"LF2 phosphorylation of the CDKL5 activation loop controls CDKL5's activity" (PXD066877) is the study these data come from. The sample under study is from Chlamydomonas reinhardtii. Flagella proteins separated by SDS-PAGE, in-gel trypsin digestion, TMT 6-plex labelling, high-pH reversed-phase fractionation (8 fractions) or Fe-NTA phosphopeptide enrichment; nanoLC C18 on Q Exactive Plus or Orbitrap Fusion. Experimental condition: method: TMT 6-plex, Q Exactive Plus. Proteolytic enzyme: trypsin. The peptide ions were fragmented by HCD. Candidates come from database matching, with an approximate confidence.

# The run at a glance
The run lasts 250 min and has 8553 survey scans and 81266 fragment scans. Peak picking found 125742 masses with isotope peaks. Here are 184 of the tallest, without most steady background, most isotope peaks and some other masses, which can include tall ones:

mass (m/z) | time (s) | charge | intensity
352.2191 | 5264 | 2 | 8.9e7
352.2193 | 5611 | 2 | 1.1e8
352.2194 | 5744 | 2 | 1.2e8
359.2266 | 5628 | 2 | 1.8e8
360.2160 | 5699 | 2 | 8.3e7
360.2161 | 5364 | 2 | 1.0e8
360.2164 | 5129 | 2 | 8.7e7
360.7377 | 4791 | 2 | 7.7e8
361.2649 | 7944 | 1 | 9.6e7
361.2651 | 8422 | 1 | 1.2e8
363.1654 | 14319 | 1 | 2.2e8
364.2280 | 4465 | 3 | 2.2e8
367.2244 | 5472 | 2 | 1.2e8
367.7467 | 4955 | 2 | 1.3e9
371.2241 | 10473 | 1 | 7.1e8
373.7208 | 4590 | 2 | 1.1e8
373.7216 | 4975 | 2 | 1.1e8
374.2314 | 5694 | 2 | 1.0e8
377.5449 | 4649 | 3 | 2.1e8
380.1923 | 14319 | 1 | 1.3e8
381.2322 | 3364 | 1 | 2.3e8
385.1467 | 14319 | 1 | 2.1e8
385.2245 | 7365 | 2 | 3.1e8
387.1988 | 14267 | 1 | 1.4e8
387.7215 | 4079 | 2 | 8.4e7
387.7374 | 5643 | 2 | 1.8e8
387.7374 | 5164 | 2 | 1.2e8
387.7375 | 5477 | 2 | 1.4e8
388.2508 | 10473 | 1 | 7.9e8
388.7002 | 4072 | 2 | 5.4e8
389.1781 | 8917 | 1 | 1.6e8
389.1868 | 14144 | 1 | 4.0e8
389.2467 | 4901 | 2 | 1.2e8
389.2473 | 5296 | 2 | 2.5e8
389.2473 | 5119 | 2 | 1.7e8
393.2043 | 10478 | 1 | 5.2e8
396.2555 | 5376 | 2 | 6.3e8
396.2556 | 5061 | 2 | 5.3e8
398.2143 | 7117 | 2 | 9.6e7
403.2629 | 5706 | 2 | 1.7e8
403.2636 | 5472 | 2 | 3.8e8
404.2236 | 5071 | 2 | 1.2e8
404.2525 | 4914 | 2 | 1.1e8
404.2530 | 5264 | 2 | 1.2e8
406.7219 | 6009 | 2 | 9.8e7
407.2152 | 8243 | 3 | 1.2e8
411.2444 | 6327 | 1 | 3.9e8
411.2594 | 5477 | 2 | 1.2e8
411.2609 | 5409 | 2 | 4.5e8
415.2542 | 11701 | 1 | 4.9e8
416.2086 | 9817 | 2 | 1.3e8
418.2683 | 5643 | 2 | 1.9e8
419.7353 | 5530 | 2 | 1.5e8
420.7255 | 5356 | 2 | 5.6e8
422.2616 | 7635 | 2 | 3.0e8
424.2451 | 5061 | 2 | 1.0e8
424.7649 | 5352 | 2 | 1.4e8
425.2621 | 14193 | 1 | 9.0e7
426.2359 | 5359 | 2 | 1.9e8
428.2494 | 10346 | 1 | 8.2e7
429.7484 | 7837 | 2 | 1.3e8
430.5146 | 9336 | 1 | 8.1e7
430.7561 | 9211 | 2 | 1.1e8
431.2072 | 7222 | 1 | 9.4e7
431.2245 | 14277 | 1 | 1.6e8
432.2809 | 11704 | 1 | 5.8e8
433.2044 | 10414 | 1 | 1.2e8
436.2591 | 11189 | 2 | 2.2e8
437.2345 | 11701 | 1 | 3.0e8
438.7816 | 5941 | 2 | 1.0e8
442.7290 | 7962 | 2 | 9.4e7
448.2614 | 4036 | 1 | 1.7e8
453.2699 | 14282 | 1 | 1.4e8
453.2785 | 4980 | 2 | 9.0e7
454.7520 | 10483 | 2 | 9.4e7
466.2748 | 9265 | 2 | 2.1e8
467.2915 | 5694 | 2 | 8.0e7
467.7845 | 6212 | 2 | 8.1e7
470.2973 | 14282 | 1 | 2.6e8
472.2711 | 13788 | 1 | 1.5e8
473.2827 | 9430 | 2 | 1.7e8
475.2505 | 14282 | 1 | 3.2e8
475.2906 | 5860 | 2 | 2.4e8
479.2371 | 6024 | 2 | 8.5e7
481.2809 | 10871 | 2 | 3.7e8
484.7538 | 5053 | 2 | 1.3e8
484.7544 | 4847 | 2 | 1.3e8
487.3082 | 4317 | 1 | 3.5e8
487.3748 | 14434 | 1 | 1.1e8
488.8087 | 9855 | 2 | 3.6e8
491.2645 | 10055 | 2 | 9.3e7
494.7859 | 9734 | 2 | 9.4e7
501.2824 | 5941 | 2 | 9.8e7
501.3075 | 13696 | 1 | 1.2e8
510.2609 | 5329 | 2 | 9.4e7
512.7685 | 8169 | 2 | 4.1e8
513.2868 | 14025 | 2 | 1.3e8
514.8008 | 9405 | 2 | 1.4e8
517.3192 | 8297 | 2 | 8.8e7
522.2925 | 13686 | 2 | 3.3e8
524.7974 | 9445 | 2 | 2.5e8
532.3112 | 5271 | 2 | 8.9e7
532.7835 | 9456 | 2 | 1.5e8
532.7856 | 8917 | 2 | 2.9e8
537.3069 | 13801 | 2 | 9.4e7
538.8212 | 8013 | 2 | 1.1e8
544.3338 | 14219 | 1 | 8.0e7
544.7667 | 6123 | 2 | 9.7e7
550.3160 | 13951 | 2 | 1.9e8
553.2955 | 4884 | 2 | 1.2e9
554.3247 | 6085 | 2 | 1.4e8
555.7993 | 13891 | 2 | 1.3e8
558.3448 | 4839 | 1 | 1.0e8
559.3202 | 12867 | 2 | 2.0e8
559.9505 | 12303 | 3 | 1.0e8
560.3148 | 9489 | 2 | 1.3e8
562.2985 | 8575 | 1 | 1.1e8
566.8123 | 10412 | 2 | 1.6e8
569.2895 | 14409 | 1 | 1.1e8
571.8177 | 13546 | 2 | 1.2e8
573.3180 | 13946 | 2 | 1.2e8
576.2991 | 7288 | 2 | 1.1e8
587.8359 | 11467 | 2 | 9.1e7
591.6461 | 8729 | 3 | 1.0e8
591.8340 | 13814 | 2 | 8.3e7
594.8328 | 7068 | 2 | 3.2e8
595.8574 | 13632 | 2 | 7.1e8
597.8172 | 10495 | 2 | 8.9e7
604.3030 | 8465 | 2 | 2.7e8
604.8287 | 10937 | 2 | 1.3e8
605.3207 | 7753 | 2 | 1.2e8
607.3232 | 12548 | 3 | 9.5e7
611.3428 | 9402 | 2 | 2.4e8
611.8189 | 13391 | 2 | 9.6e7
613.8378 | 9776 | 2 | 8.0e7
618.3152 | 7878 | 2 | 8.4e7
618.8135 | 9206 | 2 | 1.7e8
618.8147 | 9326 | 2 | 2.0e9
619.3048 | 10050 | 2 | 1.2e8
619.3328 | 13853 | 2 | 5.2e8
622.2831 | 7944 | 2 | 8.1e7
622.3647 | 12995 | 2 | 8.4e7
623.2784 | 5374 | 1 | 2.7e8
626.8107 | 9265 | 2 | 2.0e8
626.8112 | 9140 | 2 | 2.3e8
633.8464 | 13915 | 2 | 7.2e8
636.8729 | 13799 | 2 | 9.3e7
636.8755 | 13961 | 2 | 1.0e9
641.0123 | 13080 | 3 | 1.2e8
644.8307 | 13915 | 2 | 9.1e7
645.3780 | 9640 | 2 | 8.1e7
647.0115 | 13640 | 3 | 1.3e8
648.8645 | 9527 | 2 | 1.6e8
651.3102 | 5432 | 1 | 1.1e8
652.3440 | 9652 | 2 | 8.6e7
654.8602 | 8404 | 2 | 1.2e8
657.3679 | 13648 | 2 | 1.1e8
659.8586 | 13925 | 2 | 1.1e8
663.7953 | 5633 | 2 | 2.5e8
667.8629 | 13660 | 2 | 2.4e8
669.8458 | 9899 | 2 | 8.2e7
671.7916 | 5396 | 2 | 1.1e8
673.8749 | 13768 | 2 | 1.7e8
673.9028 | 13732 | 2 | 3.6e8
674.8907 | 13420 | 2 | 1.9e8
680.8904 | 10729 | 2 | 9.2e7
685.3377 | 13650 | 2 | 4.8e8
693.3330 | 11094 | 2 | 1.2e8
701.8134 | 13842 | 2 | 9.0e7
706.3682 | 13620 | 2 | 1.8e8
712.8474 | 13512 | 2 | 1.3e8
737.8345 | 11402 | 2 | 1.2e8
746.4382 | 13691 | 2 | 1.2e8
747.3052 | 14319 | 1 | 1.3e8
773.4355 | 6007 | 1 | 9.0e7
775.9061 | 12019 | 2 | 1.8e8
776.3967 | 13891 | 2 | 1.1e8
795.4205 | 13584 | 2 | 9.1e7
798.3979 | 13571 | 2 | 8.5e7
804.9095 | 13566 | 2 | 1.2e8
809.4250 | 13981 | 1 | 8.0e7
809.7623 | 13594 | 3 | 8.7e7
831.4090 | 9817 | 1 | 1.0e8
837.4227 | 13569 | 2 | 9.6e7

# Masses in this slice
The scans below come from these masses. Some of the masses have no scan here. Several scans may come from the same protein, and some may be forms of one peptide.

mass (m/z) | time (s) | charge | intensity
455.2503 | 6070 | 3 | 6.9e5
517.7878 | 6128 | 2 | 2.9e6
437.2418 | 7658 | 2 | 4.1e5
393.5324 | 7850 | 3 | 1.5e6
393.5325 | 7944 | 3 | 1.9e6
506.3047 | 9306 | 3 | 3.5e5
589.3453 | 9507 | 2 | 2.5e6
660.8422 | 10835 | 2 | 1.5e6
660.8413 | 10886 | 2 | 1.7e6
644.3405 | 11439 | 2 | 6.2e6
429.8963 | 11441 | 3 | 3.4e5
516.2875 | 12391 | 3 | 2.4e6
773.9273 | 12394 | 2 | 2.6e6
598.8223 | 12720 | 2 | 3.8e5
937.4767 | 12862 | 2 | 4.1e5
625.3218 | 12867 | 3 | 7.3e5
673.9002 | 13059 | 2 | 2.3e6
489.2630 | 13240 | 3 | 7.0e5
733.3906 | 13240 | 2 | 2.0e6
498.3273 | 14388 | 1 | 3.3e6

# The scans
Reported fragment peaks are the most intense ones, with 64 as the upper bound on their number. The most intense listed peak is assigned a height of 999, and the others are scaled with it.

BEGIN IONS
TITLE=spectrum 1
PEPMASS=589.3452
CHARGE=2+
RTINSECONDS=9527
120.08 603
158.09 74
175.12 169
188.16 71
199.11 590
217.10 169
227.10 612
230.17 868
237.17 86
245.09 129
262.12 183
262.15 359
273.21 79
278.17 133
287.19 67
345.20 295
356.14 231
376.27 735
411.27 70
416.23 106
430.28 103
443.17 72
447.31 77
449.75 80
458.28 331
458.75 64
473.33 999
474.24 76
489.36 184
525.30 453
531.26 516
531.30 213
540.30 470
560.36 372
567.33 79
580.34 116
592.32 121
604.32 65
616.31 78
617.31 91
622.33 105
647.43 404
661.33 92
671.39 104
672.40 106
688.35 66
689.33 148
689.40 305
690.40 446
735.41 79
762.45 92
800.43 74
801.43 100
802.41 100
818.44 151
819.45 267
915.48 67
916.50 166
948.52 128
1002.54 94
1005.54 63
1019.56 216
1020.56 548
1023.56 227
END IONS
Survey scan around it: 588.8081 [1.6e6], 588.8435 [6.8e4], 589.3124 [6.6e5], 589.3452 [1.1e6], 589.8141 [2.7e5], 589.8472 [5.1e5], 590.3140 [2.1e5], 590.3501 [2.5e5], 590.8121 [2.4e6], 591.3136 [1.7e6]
What each peak is: cleaved tag = 230.17, b1 = 287.19, y1 = 376.27, b2 = 416.23, y2 = 489.36, b3 = 531.26, p-H2O²⁺ = 580.34, y4 = 647.43, a5 = 661.33, b5 = 689.33, y5 = 762.45, b6 = 802.41
Possible identities:
1. (tmt)-GEDGTLK(tmt), probability 0.30
2. another sequence or form, probability 0.70

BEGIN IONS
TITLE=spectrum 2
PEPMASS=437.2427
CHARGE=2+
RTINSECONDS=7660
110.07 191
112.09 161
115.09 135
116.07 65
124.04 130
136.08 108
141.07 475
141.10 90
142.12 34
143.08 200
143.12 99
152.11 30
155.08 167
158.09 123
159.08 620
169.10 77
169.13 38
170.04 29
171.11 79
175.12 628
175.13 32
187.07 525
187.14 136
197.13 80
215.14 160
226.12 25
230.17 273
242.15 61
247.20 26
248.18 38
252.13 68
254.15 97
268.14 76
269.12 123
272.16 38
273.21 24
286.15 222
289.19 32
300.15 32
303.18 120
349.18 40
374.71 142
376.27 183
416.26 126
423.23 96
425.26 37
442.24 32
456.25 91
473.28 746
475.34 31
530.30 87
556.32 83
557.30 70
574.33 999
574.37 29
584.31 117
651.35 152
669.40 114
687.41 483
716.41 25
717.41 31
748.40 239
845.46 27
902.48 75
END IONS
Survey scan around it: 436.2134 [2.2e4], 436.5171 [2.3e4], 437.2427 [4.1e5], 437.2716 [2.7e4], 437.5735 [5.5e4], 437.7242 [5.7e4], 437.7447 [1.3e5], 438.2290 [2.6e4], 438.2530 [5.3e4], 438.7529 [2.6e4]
What each peak is: immonium R-NH3 = 112.09, internal-GL-CO = 143.12, y1-NH3 = 158.09, a2 = 159.08, internal-GL = 171.11, y1 = 175.12, b2 = 187.07, internal-LT-CO = 187.14, internal-LT-H2O = 197.13, internal-LT = 215.14, internal-LQ = 242.15, a3 = 272.16, y2-NH3 = 286.15, b3 = 300.15, y2 = 303.18, y3 = 416.26, y4-NH3 = 456.25, y4 = 473.28, y5-H2O = 556.32, y5-NH3 = 557.30, y5 = 574.33, y6-H2O = 669.40, y6 = 687.41
Possible identities:
1. GELTGLQR, probability 0.99

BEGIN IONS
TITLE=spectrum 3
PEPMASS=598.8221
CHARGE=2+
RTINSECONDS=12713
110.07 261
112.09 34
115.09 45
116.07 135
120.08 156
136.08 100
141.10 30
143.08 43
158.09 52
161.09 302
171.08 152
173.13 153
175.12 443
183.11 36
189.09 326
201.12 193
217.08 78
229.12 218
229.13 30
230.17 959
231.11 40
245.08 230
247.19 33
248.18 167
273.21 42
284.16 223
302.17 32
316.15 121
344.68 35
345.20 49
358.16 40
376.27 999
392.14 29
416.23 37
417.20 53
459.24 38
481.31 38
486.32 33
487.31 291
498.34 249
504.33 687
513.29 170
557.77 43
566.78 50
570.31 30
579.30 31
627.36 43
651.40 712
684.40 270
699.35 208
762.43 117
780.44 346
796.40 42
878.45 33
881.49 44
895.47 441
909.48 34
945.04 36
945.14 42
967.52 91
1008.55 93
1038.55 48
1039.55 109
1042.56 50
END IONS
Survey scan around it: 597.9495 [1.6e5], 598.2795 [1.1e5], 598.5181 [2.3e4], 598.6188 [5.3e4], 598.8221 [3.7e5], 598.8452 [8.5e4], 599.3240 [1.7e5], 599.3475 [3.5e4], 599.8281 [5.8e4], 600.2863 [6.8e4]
What each peak is: immonium F = 120.08, a2 = 161.09, b2-H2O = 171.08, internal-SL-CO = 173.13, internal-SL-H2O = 183.11, b2 = 189.09, internal-SL = 201.12, internal-DE-CO = 217.08, internal-LD = 229.12, cleaved tag = 230.17, internal-DE = 245.08, b3-H2O = 284.16, b3 = 302.17, internal-SLD = 316.15, internal-LDE = 358.16, y1 = 376.27, internal-DEF = 392.14, b4 = 417.20, y2-H2O = 486.32, y2-NH3 = 487.31, y2 = 504.33, y3 = 651.40, y4-H2O = 762.43, y4 = 780.44, y5-NH3 = 878.45, y5 = 895.47, y6 = 1008.55
Possible identities:
1. TSLDEFQK(tmt), probability 0.99

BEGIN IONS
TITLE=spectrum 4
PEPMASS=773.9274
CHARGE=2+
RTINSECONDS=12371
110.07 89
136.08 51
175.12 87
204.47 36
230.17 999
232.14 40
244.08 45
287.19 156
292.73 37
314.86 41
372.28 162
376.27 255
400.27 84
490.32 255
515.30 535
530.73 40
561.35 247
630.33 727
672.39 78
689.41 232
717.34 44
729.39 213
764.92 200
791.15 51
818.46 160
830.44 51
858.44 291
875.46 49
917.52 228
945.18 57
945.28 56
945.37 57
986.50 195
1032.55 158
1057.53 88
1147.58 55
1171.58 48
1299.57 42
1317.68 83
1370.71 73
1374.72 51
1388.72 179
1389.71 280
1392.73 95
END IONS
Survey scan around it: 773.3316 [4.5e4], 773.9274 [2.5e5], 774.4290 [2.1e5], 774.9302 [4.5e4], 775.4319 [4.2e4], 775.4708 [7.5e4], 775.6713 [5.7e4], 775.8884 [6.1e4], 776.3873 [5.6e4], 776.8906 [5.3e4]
What each peak is: cleaved tag = 230.17, b1 = 287.19, a2 = 372.28, y1 = 376.27, b2 = 400.27, y2 = 490.32, b3 = 515.30, y3 = 561.35, b4 = 630.33, y4-NH3 = 672.39, y4 = 689.41, b5 = 729.39, p-H2O²⁺ = 764.92, y5 = 818.46, a6 = 830.44, b6 = 858.44, y6 = 917.52, b7 = 986.50, y7 = 1032.55, b8 = 1057.53, y8 = 1147.58, b9 = 1171.58
Possible identities:
1. (tmt)-GLDDVEQANK(tmt), probability 0.99

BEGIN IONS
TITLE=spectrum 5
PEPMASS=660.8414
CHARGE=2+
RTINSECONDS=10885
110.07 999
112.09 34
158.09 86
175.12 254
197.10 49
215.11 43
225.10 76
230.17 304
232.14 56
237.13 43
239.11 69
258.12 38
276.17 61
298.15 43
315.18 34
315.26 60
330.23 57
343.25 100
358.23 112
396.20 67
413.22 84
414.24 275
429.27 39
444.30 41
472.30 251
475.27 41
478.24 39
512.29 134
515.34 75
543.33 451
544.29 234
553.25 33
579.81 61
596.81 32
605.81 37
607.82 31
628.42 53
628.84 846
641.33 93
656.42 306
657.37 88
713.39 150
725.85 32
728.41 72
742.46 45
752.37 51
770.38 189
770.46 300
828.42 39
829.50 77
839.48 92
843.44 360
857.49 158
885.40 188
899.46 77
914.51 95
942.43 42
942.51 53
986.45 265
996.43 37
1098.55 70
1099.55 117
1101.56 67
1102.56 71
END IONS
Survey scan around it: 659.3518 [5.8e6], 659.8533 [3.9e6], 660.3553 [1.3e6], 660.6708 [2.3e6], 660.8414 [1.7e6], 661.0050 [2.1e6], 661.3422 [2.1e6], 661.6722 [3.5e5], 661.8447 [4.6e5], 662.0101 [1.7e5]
What each peak is: immonium R-NH3 = 112.09, y1-NH3 = 158.09, y1 = 175.12, y2-NH3 = 215.11, cleaved tag = 230.17, y2 = 232.14, y3-CH4SO = 315.18, a1 = 330.23, b1 = 358.23, y4-CH4SO = 414.24, b2 = 429.27, y4 = 478.24, b3 = 544.29, p-CH4SO²⁺ = 628.84, b4 = 657.37, y7-CH4SO = 713.39, b5 = 728.41, y8-CH4SO = 828.42, b6 = 843.44, y9-CH4SO = 899.46, a7 = 914.51, b7 = 942.51
Possible identities:
1. (tmt)-QADLADVM(ox)GR, probability 0.99

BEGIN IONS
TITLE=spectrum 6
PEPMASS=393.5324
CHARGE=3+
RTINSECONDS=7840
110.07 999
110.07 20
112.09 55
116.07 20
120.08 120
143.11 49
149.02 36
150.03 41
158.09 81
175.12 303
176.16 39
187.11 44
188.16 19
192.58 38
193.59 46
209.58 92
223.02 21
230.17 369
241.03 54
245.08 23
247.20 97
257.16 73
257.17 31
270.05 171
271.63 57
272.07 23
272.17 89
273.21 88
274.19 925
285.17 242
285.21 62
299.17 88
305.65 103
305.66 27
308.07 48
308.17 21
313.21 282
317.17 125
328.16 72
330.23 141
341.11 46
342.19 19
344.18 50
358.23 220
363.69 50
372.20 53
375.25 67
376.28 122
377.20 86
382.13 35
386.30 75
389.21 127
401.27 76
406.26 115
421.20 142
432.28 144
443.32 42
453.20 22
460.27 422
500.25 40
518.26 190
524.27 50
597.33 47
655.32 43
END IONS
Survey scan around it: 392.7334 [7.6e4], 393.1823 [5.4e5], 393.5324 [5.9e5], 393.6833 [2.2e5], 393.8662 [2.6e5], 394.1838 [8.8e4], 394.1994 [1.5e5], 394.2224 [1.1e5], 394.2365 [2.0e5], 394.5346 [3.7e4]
What each peak is: immonium H = 110.07, immonium R-NH3 = 112.09, immonium F = 120.08, y1-NH3 = 158.09, y1 = 175.12, cleaved tag = 230.17, internal-ED = 245.08, y2-NH3 = 257.16, y2 = 274.19, y5²⁺ = 328.16, p-CH4SO³⁺ = 372.20, b1 = 377.20, internal-HED = 382.13, y3 = 389.21, b5²⁺ = 453.20, b2-CH4SO = 460.27, y4-H2O = 500.25, y4 = 518.26, b2 = 524.27, b3-CH4SO = 597.33, y5 = 655.32
Possible identities:
1. (tmt)-M(ox)FHEDVR, probability 0.99

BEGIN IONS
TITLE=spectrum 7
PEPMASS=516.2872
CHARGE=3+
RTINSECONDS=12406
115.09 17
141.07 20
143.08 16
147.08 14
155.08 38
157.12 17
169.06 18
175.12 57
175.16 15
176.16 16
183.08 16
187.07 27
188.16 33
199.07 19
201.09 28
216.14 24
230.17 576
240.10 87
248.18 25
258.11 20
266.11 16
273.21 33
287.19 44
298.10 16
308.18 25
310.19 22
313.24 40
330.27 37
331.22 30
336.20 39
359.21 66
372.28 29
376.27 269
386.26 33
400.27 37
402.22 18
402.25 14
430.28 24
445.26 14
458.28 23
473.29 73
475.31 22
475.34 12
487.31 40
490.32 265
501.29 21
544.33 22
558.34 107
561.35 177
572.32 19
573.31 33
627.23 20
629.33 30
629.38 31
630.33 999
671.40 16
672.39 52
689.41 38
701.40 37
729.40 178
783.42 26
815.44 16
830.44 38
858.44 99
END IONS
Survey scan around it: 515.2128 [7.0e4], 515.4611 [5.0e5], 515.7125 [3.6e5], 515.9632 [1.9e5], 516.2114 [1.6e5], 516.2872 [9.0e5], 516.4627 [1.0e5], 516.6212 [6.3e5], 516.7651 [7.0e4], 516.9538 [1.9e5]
Same neutral mass as scan 4, at another charge. Recurring here: that scan's b2, b4, b5, b6, y1, y2, y3 and y4.
What each peak is: cleaved tag = 230.17, internal-EQ-H2O = 240.10, internal-EQ = 258.11, b1 = 287.19, a2 = 372.28, y1 = 376.27, b2 = 400.27, y2-NH3 = 473.29, a3 = 487.31, y2 = 490.32, y3-NH3 = 544.33, y3 = 561.35, b4 = 630.33, y4-H2O = 671.40, y4-NH3 = 672.39, y4 = 689.41, a5 = 701.40, b5 = 729.40, a6 = 830.44, b6 = 858.44
Possible identities:
1. (tmt)-GLDDVEQANK(tmt), probability 0.99

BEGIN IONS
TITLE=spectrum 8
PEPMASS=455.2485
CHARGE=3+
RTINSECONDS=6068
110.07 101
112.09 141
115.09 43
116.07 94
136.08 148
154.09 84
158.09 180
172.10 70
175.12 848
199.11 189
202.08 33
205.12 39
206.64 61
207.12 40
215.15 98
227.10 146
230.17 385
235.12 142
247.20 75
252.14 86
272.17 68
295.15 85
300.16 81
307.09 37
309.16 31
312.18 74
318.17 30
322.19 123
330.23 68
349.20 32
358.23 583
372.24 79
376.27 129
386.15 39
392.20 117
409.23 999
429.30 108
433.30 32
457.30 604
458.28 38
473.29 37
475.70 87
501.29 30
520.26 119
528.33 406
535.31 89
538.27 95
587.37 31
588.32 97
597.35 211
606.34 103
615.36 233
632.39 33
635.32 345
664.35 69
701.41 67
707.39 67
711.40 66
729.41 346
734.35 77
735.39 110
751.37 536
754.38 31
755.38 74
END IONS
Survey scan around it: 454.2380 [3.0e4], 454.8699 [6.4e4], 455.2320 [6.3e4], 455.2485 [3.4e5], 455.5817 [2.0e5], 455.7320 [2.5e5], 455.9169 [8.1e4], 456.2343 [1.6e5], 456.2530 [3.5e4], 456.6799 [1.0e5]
What each peak is: immonium H = 110.07, immonium R-NH3 = 112.09, y1-NH3 = 158.09, y1 = 175.12, internal-PE-CO = 199.11, internal-SN = 202.08, y3²⁺ = 205.12, internal-PH-CO = 207.12, internal-PE = 227.10, cleaved tag = 230.17, internal-PH = 235.12, y2-NH3 = 295.15, y5-H2O²⁺ = 309.16, y2 = 312.18, y5²⁺ = 318.17, a1 = 330.23, b1 = 358.23, y3-NH3 = 392.20, y3 = 409.23, a2 = 429.30, b2 = 457.30, y4-H2O = 520.26, b3 = 528.33, y4 = 538.27, a4 = 587.37, b4-H2O = 597.35, b4 = 615.36, y5 = 635.32, a5 = 701.41, b5-H2O = 711.40, b5 = 729.41
Possible identities:
1. (tmt)-QVASNPEPHR, probability 0.99

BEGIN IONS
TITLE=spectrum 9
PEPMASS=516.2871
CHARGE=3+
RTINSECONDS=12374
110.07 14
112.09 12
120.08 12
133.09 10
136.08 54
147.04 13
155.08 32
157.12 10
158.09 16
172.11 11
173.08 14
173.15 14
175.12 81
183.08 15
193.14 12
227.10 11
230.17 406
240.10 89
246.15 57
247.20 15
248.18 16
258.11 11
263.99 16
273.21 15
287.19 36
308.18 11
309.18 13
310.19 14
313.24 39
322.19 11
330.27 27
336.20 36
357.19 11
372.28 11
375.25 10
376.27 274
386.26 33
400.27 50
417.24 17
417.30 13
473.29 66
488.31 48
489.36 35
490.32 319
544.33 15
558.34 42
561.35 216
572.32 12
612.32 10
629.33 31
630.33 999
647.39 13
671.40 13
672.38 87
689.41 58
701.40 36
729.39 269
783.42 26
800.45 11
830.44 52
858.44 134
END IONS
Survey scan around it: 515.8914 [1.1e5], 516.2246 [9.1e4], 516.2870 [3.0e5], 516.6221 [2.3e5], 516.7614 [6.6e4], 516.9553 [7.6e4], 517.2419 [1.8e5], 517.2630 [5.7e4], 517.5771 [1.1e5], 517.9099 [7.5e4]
Same precursor as scan 7. The peaks in common include scan 7's b2, b4, b5, b6, y1, y2, y3 and y4.
What each peak is: cleaved tag = 230.17, internal-EQ-H2O = 240.10, internal-EQ = 258.11, b1 = 287.19, a2 = 372.28, y1 = 376.27, b2 = 400.27, y2-NH3 = 473.29, y2 = 490.32, y3-NH3 = 544.33, y3 = 561.35, b4-H2O = 612.32, b4 = 630.33, y4-H2O = 671.40, y4-NH3 = 672.38, y4 = 689.41, a5 = 701.40, b5 = 729.39, y5-H2O = 800.45, a6 = 830.44, b6 = 858.44
Possible identities:
1. (tmt)-GLDDVEQANK(tmt), probability 0.99

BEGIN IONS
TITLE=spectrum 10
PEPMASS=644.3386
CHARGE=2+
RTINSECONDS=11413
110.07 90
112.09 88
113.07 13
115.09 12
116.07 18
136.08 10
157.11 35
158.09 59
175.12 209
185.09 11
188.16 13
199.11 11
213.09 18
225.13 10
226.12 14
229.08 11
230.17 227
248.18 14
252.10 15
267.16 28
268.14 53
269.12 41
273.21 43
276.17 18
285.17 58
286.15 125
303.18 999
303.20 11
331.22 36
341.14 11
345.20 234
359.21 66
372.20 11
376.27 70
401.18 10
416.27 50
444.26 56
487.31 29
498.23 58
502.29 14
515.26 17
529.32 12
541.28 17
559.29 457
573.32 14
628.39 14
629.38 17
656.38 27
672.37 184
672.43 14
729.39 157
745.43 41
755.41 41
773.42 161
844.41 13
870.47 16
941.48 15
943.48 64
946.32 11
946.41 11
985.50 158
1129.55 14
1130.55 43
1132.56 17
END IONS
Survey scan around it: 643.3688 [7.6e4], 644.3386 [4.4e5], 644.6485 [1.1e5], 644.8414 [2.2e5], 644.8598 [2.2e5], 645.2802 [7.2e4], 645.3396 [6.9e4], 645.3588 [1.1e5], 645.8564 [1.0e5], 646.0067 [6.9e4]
What each peak is: immonium R-NH3 = 112.09, y1-H2O = 157.11, y1-NH3 = 158.09, y1 = 175.12, internal-PD-CO = 185.09, internal-TP = 199.11, internal-PD = 213.09, cleaved tag = 230.17, y2-H2O = 285.17, y2-NH3 = 286.15, y2 = 303.18, internal-PDQ = 341.14, b1 = 345.20, y3-NH3 = 401.18, a2 = 416.27, b2 = 444.26, y4-NH3 = 498.23, y4 = 515.26, b3-H2O = 541.28, b3 = 559.29, b4 = 672.37, y6 = 729.39, a5 = 745.43, b5-H2O = 755.41, b5 = 773.42, y7 = 844.41, b6 = 870.47, y8 = 943.48, b7 = 985.50
Possible identities:
1. (tmt)-DVDLTPDQR, probability 0.99

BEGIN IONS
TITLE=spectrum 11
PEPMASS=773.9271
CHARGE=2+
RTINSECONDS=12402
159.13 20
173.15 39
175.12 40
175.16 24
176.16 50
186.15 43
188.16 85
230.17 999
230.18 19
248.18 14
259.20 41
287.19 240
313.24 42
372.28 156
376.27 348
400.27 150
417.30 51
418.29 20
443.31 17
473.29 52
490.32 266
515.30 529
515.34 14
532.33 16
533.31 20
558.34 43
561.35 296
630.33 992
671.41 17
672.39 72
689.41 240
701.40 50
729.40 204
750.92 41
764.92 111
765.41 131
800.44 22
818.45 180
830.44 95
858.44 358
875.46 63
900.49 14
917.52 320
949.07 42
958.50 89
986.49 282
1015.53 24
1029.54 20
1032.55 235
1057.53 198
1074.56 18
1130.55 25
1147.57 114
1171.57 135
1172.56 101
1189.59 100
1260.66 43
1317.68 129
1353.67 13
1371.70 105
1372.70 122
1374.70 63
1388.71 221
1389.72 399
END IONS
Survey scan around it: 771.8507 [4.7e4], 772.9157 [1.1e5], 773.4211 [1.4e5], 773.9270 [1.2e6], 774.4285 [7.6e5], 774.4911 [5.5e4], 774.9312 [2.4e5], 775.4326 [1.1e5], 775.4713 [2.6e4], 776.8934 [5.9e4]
The same neutral mass as scan 7, at another charge and at about the same time. The peaks in common include that scan's b2, b4, b5, b6, y1, y2, y3 and y4.
What each peak is: cleaved tag = 230.17, a1 = 259.20, b1 = 287.19, a2 = 372.28, y1 = 376.27, b2 = 400.27, y2-NH3 = 473.29, y2 = 490.32, b3 = 515.30, y3 = 561.35, b4 = 630.33, y4-H2O = 671.41, y4-NH3 = 672.39, y4 = 689.41, a5 = 701.40, b5 = 729.40, p-H2O²⁺ = 764.92, p-NH3²⁺ = 765.41, y5-H2O = 800.44, y5 = 818.45, a6 = 830.44, b6 = 858.44, y6-NH3 = 900.49, y6 = 917.52, a7 = 958.50, b7 = 986.49, y7-NH3 = 1015.53, a8 = 1029.54, y7 = 1032.55, b8 = 1057.53, y8-NH3 = 1130.55, y8 = 1147.57, b9 = 1171.57, y9 = 1260.66
Possible identities:
1. (tmt)-GLDDVEQANK(tmt), probability 0.99

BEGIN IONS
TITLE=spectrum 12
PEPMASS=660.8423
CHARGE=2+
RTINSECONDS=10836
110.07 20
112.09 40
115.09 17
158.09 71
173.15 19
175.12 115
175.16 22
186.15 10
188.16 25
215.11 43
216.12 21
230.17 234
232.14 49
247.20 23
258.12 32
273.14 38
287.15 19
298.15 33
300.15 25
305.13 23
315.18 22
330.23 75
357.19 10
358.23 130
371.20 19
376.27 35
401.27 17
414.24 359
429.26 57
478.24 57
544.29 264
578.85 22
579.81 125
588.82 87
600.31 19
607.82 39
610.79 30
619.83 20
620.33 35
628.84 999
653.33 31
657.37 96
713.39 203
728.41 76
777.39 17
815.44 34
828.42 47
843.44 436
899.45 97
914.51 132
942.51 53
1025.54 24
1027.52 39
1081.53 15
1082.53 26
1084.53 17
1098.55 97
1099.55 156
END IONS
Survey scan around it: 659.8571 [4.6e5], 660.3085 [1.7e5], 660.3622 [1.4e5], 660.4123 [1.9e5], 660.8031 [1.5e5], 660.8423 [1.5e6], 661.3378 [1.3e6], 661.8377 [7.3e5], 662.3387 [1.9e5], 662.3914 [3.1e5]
Same precursor as scan 5. The peaks in common include scan 5's b3, b4, b5, b6, b7, y1, y2 and y4.
What each peak is: immonium R-NH3 = 112.09, y1-NH3 = 158.09, y1 = 175.12, y2-NH3 = 215.11, cleaved tag = 230.17, y2 = 232.14, internal-ADL = 300.15, y3-CH4SO = 315.18, a1 = 330.23, b1 = 358.23, a2 = 401.27, y4-CH4SO = 414.24, b2 = 429.26, y4 = 478.24, b3 = 544.29, y6-CH4SO = 600.31, p-CH4SO²⁺ = 628.84, b4 = 657.37, y7-CH4SO = 713.39, b5 = 728.41, y7 = 777.39, a6 = 815.44, y8-CH4SO = 828.42, b6 = 843.44, y9-CH4SO = 899.45, a7 = 914.51, b7 = 942.51, b8-CH4SO = 1025.54
Possible identities:
1. (tmt)-QADLADVM(ox)GR, probability 0.99

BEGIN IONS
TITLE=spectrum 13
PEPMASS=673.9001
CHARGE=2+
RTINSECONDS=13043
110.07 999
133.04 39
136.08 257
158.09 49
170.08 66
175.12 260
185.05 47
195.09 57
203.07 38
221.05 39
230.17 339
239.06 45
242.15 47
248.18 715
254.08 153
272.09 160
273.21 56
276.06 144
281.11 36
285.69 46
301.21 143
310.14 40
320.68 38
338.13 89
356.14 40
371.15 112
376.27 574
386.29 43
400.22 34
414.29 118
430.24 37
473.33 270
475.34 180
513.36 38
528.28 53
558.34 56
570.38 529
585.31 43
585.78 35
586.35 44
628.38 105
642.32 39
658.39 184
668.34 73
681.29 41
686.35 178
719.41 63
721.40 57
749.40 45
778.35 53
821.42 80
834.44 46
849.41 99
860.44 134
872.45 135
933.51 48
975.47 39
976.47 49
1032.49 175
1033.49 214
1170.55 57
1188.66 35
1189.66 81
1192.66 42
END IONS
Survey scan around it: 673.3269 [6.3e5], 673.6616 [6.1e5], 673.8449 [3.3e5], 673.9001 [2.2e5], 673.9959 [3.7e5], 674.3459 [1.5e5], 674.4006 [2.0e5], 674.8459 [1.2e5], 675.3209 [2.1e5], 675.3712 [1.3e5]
What each peak is: cleaved tag = 230.17, a1 = 273.21, b1 = 301.21, y1 = 376.27, a2 = 386.29, b2 = 414.29, y2 = 475.34, b3 = 513.36, b4 = 628.38, y4 = 719.41, y5 = 834.44, b6 = 872.45, y6 = 933.51
Possible identities:
1. (tmt)-AIVDEDVK(tmt), probability 0.99

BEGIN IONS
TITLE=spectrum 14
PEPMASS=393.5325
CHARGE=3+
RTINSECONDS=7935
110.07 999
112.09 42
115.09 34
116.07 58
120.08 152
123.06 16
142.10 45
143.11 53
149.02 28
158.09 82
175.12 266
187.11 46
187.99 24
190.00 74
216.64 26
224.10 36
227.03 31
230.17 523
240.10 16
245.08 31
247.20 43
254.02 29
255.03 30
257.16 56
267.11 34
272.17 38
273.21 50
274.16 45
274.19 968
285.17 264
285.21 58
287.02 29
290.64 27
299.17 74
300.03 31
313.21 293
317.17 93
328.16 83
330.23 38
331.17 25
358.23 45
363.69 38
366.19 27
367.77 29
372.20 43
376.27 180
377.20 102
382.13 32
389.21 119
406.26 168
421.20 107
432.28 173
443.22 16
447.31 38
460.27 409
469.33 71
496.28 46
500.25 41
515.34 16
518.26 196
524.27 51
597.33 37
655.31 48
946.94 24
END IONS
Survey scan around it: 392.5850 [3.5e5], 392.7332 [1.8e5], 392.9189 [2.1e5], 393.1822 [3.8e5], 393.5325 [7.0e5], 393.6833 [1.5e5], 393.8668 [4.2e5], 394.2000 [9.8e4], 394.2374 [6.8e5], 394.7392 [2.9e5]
The same precursor as scan 6, but 2 min later. Shared peaks include scan 6's b1, b2, y1, y2, y3, y4, y5 and y5²⁺.
What each peak is: immonium H = 110.07, immonium R-NH3 = 112.09, immonium F = 120.08, y1-NH3 = 158.09, y1 = 175.12, cleaved tag = 230.17, internal-ED = 245.08, y2-NH3 = 257.16, internal-HE = 267.11, y2 = 274.19, y5²⁺ = 328.16, b3²⁺ = 331.17, p-CH4SO³⁺ = 372.20, b1 = 377.20, internal-HED = 382.13, y3 = 389.21, b2-CH4SO = 460.27, a2 = 496.28, y4-H2O = 500.25, y4 = 518.26, b2 = 524.27, b3-CH4SO = 597.33, y5 = 655.31
Possible identities:
1. (tmt)-M(ox)FHEDVR, probability 0.99

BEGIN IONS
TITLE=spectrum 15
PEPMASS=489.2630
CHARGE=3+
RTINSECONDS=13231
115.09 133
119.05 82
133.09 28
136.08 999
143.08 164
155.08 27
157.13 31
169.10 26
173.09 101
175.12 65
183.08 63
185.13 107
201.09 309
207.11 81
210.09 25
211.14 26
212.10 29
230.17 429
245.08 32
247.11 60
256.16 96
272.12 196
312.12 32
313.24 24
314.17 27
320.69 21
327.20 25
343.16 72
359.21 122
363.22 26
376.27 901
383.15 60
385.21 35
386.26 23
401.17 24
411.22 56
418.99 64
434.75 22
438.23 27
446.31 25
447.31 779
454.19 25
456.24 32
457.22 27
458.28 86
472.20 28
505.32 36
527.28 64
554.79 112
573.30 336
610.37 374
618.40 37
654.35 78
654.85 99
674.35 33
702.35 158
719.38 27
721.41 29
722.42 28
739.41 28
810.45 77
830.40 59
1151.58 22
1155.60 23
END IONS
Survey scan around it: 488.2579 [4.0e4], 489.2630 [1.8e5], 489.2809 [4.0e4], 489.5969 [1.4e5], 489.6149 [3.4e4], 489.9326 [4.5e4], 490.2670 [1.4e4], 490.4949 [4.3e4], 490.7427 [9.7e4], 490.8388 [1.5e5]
What each peak is: a2 = 115.09, immonium Y = 136.08, b2 = 143.08, internal-AL-CO = 157.13, internal-AE-CO = 173.09, internal-AE-H2O = 183.08, internal-AL = 185.13, internal-AE = 201.09, cleaved tag = 230.17, b3 = 256.16, internal-AEA = 272.12, internal-LAE = 314.17, b4 = 327.20, y1 = 376.27, internal-ALAE = 385.21, internal-AEAE = 401.17, b5-H2O = 438.23, y2 = 447.31, b5 = 456.24, b6 = 527.28, y3 = 610.37, y4-H2O = 721.41, y4 = 739.41, y5 = 810.45
Possible identities:
1. AALAEAEAEYAK(tmt), probability 0.99

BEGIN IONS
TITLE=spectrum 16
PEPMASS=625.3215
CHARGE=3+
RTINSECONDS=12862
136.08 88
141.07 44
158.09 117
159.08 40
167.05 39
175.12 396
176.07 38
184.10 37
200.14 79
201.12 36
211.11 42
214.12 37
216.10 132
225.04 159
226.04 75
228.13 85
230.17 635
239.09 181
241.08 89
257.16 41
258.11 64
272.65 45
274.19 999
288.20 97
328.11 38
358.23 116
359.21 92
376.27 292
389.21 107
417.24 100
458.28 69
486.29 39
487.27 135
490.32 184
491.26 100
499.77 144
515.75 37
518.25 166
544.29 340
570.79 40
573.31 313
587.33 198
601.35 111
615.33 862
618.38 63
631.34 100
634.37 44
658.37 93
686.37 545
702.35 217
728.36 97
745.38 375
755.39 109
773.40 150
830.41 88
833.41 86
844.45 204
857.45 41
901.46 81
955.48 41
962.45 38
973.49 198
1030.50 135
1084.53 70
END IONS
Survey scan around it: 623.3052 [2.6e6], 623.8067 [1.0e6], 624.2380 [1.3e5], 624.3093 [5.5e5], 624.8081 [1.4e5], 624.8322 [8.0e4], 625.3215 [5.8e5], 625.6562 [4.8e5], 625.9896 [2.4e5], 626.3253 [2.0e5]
What each peak is: internal-AS-H2O = 141.07, y1-NH3 = 158.09, internal-AS = 159.08, y1 = 175.12, internal-NI-CO = 200.14, internal-VN = 214.12, internal-SQ = 216.10, internal-NI = 228.13, cleaved tag = 230.17, y2-NH3 = 257.16, internal-QE = 258.11, y2 = 274.19, b1 = 358.23, y3 = 389.21, b2 = 487.27, y4 = 518.25, b3 = 544.29, a4 = 587.33, b4 = 615.33, y5 = 631.34, a5 = 658.37, b5 = 686.37, y6-NH3 = 728.36, y6 = 745.38, b6-H2O = 755.39, b6 = 773.40, y7 = 844.45, b7 = 901.46, y8-H2O = 955.48, y8 = 973.49, b8 = 1030.50, y9-NH3 = 1084.53
Possible identities:
1. (tmt)-QEGAASQEVNIEDVR, probability 0.99

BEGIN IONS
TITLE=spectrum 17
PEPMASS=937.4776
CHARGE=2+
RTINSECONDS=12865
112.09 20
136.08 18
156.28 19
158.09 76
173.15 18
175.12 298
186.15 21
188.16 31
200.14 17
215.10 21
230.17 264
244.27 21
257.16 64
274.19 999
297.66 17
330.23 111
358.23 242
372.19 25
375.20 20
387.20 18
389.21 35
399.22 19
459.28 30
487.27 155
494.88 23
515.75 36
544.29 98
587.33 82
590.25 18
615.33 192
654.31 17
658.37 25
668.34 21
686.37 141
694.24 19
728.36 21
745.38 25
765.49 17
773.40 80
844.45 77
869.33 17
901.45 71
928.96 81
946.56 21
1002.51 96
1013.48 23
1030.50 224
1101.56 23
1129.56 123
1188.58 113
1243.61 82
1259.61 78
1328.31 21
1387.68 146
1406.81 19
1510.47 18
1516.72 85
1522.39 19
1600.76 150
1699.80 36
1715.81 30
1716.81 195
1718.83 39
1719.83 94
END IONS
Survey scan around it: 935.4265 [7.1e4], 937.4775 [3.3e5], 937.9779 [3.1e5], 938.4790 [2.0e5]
The same neutral mass as scan 16, in a different charge state and at about the same time. The peaks in common include scan 16's b6, b7, b8, y1, y2, y3, y6 and y7.
What each peak is: immonium R-NH3 = 112.09, y1-NH3 = 158.09, y1 = 175.12, internal-DV = 215.10, cleaved tag = 230.17, y2-NH3 = 257.16, y2 = 274.19, a1 = 330.23, b1 = 358.23, y3-NH3 = 372.19, y3 = 389.21, a2 = 459.28, b2 = 487.27, b3 = 544.29, a4 = 587.33, b4 = 615.33, a5 = 658.37, b5 = 686.37, y6-NH3 = 728.36, y6 = 745.38, b6 = 773.40, y7 = 844.45, b7 = 901.45, p-NH3²⁺ = 928.96, a8 = 1002.51, b8-NH3 = 1013.48, b8 = 1030.50, y9 = 1101.56, b9 = 1129.56, y10 = 1188.58, b10 = 1243.61, y11 = 1259.61, y13 = 1387.68, y14 = 1516.72, b13 = 1600.76
Possible identities:
1. (tmt)-QEGAASQEVNIEDVR, probability 0.99

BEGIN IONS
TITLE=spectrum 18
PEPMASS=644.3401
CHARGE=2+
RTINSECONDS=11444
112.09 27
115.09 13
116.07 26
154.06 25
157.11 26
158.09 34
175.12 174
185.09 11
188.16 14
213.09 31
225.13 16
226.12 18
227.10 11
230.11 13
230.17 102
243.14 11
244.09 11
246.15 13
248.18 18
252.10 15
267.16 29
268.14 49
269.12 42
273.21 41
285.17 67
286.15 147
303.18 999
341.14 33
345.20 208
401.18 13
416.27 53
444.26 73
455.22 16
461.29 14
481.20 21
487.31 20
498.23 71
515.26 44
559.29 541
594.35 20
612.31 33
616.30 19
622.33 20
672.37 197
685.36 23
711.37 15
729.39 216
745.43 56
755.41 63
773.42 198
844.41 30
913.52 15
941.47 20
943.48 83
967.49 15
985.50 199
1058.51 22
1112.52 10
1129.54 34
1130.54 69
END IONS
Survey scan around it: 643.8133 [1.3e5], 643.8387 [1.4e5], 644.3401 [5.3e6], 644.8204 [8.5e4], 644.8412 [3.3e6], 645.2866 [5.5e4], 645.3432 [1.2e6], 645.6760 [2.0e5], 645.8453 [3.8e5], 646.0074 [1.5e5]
Same precursor as scan 10. Recurring here: that scan's b5, b7, y1, y2, y4, y6, y7 and y8.
What each peak is: immonium R-NH3 = 112.09, y1-H2O = 157.11, y1-NH3 = 158.09, y1 = 175.12, internal-PD-CO = 185.09, internal-PD = 213.09, cleaved tag = 230.17, internal-DQ = 244.09, y2-H2O = 285.17, y2-NH3 = 286.15, y2 = 303.18, internal-PDQ = 341.14, b1 = 345.20, y3-NH3 = 401.18, a2 = 416.27, b2 = 444.26, y4-NH3 = 498.23, y4 = 515.26, b3 = 559.29, y5 = 616.30, b4 = 672.37, y6-H2O = 711.37, y6 = 729.39, a5 = 745.43, b5-H2O = 755.41, b5 = 773.42, y7 = 844.41, y8 = 943.48, b7-H2O = 967.49, b7 = 985.50
Possible identities:
1. (tmt)-DVDLTPDQR, probability 0.99

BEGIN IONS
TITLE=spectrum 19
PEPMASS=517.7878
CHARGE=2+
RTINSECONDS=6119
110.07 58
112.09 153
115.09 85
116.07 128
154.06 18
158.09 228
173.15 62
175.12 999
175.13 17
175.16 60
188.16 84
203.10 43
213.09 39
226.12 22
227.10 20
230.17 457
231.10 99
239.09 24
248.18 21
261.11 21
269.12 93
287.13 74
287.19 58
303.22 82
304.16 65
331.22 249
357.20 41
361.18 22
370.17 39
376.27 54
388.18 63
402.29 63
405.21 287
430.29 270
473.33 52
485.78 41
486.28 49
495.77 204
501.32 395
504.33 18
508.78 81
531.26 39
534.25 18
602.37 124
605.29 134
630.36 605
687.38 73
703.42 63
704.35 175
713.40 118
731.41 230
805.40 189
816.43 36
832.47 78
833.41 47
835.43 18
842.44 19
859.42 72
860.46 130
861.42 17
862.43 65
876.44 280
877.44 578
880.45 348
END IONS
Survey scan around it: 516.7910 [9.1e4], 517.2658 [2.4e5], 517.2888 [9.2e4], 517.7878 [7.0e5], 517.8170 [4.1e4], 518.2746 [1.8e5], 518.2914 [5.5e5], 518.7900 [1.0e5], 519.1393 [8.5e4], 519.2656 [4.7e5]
What each peak is: immonium R-NH3 = 112.09, y1-NH3 = 158.09, y1 = 175.12, internal-ET-CO = 203.10, internal-ET-H2O = 213.09, cleaved tag = 230.17, internal-ET = 231.10, y2-NH3 = 287.13, a1 = 303.22, y2 = 304.16, b1 = 331.22, y3-NH3 = 388.18, a2 = 402.29, y3 = 405.21, b2 = 430.29, a3 = 473.33, b3 = 501.32, p-H2O²⁺ = 508.78, y4 = 534.25, a4 = 602.37, y5 = 605.29, b4 = 630.36, a5 = 703.42, y6 = 704.35, b5-H2O = 713.40, b5 = 731.41, b6-H2O = 842.44, b6 = 860.46
Possible identities:
1. (tmt)-TVAETER, probability 0.99

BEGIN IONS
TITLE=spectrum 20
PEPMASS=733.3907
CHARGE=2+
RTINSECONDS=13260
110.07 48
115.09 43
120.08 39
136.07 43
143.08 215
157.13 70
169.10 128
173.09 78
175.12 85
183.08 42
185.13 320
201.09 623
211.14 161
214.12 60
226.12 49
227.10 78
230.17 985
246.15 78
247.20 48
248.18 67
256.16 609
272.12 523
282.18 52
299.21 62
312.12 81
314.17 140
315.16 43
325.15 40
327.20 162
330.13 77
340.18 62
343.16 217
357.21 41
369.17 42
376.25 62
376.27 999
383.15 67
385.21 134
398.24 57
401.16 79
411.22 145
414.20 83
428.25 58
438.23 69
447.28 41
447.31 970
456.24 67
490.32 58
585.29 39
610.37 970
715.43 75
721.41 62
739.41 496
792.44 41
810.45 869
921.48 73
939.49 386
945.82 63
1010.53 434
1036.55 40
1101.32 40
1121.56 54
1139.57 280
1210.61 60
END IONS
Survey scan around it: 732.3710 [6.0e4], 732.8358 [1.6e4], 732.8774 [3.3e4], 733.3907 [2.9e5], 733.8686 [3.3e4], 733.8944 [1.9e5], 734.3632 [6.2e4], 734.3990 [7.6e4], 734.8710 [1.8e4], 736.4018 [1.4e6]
Same neutral mass as scan 15, at another charge and at about the same time. Recurring here: that scan's b3, b4, b5, y1, y2, y3, y4 and y5.
What each peak is: a2 = 115.09, immonium Y = 136.07, b2 = 143.08, internal-AL-CO = 157.13, internal-AE-CO = 173.09, internal-AE-H2O = 183.08, internal-AL = 185.13, internal-AE = 201.09, cleaved tag = 230.17, b3 = 256.16, internal-AEA = 272.12, a4 = 299.21, internal-EAE-H2O = 312.12, internal-LAE = 314.17, b4 = 327.20, internal-EAE = 330.13, y1 = 376.27, internal-ALAE = 385.21, internal-AEAE = 401.16, a5 = 428.25, b5-H2O = 438.23, y2 = 447.31, b5 = 456.24, y3 = 610.37, y4-H2O = 721.41, y4 = 739.41, y5-H2O = 792.44, y5 = 810.45, y6-H2O = 921.48, y6 = 939.49, y7 = 1010.53, y8-H2O = 1121.56, y8 = 1139.57, y9 = 1210.61
Possible identities:
1. AALAEAEAEYAK(tmt), probability 0.99

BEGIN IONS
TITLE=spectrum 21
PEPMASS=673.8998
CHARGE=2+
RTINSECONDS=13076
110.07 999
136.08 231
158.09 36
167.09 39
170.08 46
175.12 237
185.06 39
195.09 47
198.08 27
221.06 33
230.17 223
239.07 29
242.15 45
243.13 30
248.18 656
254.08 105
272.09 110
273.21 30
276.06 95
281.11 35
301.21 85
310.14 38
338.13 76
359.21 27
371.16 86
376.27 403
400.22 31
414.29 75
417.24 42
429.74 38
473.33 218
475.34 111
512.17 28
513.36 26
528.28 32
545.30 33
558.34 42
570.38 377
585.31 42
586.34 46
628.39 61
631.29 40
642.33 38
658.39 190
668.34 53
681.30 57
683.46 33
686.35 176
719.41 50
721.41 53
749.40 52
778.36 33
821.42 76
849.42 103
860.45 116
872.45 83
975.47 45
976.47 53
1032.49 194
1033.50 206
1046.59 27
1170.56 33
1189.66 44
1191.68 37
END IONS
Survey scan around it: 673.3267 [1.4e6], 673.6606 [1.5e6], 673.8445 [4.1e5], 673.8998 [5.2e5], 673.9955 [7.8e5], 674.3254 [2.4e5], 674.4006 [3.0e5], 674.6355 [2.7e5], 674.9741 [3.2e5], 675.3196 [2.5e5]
The same precursor as scan 13. Recurring here: scan 13's b1, b2, b3, b4, b6, y1, y2 and y4.
What each peak is: cleaved tag = 230.17, a1 = 273.21, b1 = 301.21, y1 = 376.27, b2 = 414.29, y2 = 475.34, b3 = 513.36, b4 = 628.39, y4 = 719.41, b6 = 872.45, y7 = 1046.59
Possible identities:
1. (tmt)-AIVDEDVK(tmt), probability 0.90

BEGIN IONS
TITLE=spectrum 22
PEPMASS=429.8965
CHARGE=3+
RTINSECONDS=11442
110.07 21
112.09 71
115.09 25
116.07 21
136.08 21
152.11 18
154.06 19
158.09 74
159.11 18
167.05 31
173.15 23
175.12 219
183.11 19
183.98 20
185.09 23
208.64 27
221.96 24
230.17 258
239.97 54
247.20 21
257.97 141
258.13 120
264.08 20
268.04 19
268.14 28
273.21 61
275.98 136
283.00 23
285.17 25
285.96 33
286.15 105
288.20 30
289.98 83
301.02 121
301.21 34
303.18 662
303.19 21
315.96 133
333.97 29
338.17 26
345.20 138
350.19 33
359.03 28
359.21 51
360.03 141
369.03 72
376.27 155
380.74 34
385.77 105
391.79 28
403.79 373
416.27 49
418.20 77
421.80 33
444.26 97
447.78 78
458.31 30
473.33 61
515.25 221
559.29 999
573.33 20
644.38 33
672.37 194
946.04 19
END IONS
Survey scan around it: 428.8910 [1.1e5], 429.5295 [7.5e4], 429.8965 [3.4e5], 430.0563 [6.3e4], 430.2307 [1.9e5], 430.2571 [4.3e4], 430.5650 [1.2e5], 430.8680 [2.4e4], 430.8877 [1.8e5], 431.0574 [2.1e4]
Same neutral mass as scan 18, in a different charge state and at about the same time. Recurring here: scan 18's b1, b2, b3, b4, y1, y2 and y4.
What each peak is: immonium R-NH3 = 112.09, y1-NH3 = 158.09, y1 = 175.12, cleaved tag = 230.17, y4²⁺ = 258.13, y2-H2O = 285.17, y2-NH3 = 286.15, y2 = 303.18, b1 = 345.20, a2 = 416.27, y3 = 418.20, b2 = 444.26, y4 = 515.25, b3 = 559.29, a4 = 644.38, b4 = 672.37
Possible identities:
1. (tmt)-DVDLTPDQR, probability 0.99

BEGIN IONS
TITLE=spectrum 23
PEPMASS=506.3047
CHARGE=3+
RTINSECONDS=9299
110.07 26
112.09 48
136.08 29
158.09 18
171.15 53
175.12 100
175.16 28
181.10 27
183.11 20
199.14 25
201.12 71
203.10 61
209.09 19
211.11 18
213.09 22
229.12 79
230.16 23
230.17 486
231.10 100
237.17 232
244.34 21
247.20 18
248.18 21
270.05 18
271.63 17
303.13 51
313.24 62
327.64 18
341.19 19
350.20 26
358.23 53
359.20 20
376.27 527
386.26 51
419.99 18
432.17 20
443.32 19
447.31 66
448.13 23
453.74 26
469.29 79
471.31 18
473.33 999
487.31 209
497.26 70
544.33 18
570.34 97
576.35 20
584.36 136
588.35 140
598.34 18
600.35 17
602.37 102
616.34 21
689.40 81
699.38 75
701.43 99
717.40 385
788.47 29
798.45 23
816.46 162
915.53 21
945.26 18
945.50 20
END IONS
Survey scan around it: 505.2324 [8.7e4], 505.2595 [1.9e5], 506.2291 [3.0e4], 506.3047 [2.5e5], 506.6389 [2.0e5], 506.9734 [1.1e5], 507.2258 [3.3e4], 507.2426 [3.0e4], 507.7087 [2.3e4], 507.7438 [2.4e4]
What each peak is: internal-VV-CO = 171.15, internal-VV = 199.14, internal-EV-CO = 201.12, internal-TE-CO = 203.10, internal-EV-H2O = 211.11, internal-TE-H2O = 213.09, internal-EV = 229.12, cleaved tag = 230.17, internal-TE = 231.10, y2²⁺ = 237.17, b4-H2O²⁺ = 350.20, b4²⁺ = 359.20, y1 = 376.27, b2-H2O = 469.29, y2 = 473.33, b2 = 487.31, b3-H2O = 570.34, y3-H2O = 584.36, b3 = 588.35, y3 = 602.37, a4 = 689.40, b4-H2O = 699.38, y4 = 701.43, b4 = 717.40, a5 = 788.47, b5-H2O = 798.45, b5 = 816.46, b6 = 915.53
Possible identities:
1. EK(tmt)TEVVEPK(tmt), probability 0.99

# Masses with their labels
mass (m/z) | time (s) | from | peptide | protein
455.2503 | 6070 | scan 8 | (tmt)-QVASNPEPHR | AAA+ ATPase domain-containing protein (A0A2K3E2P7)
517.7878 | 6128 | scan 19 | (tmt)-TVAETER | AAA+ ATPase domain-containing protein (A0A2K3E2P7)
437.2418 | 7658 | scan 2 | GELTGLQR | AAA+ ATPase domain-containing protein (A0A2K3E2P7)
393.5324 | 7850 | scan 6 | (tmt)-M(ox)FHEDVR | AAA+ ATPase domain-containing protein (A0A2K3E2P7)
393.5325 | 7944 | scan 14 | (tmt)-M(ox)FHEDVR | AAA+ ATPase domain-containing protein (A0A2K3E2P7)
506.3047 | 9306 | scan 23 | EK(tmt)TEVVEPK(tmt) | AAA+ ATPase domain-containing protein (A0A2K3E2P7)
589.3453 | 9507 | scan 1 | (tmt)-GEDGTLK(tmt) (only a guess) | AAA+ ATPase domain-containing protein (A0A2K3E2P7), if the peptide is right
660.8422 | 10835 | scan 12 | (tmt)-QADLADVM(ox)GR | AAA+ ATPase domain-containing protein (A0A2K3E2P7)
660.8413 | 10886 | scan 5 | (tmt)-QADLADVM(ox)GR | AAA+ ATPase domain-containing protein (A0A2K3E2P7)
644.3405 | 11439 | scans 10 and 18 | (tmt)-DVDLTPDQR | AAA+ ATPase domain-containing protein (A0A2K3E2P7)
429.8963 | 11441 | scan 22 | (tmt)-DVDLTPDQR | AAA+ ATPase domain-containing protein (A0A2K3E2P7)
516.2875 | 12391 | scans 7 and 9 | (tmt)-GLDDVEQANK(tmt) | AAA+ ATPase domain-containing protein (A0A2K3E2P7)
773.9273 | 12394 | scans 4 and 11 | (tmt)-GLDDVEQANK(tmt) | AAA+ ATPase domain-containing protein (A0A2K3E2P7)
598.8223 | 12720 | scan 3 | TSLDEFQK(tmt) | AAA+ ATPase domain-containing protein (A0A2K3E2P7)
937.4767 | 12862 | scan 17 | (tmt)-QEGAASQEVNIEDVR | AAA+ ATPase domain-containing protein (A0A2K3E2P7)
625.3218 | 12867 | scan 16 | (tmt)-QEGAASQEVNIEDVR | AAA+ ATPase domain-containing protein (A0A2K3E2P7)
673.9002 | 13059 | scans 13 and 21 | (tmt)-AIVDEDVK(tmt) | AAA+ ATPase domain-containing protein (A0A2K3E2P7)
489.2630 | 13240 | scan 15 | AALAEAEAEYAK(tmt) | AAA+ ATPase domain-containing protein (A0A2K3E2P7)
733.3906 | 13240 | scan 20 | AALAEAEAEYAK(tmt) | AAA+ ATPase domain-containing protein (A0A2K3E2P7)
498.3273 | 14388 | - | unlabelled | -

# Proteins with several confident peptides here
- Scans 2, 3, 4, 5, 6, 7, 8, 9, 10, 11, 12, 13, 14, 15, 16, 17, 18, 19, 20, 21, 22 and 23: 12 peptides of AAA+ ATPase domain-containing protein (CHLRE_02g107050v5, A0A2K3E2P7). These scans cover residues 853-862, 926-933, 1321-1328, 1788-1797, 2381-2395, 2647-2655, 2664-2670, 2747-2753, 2761-2769, 2771-2778, 2944-2955 and 2964-2973 of its 4185 residues. Scan 1 may belong here too.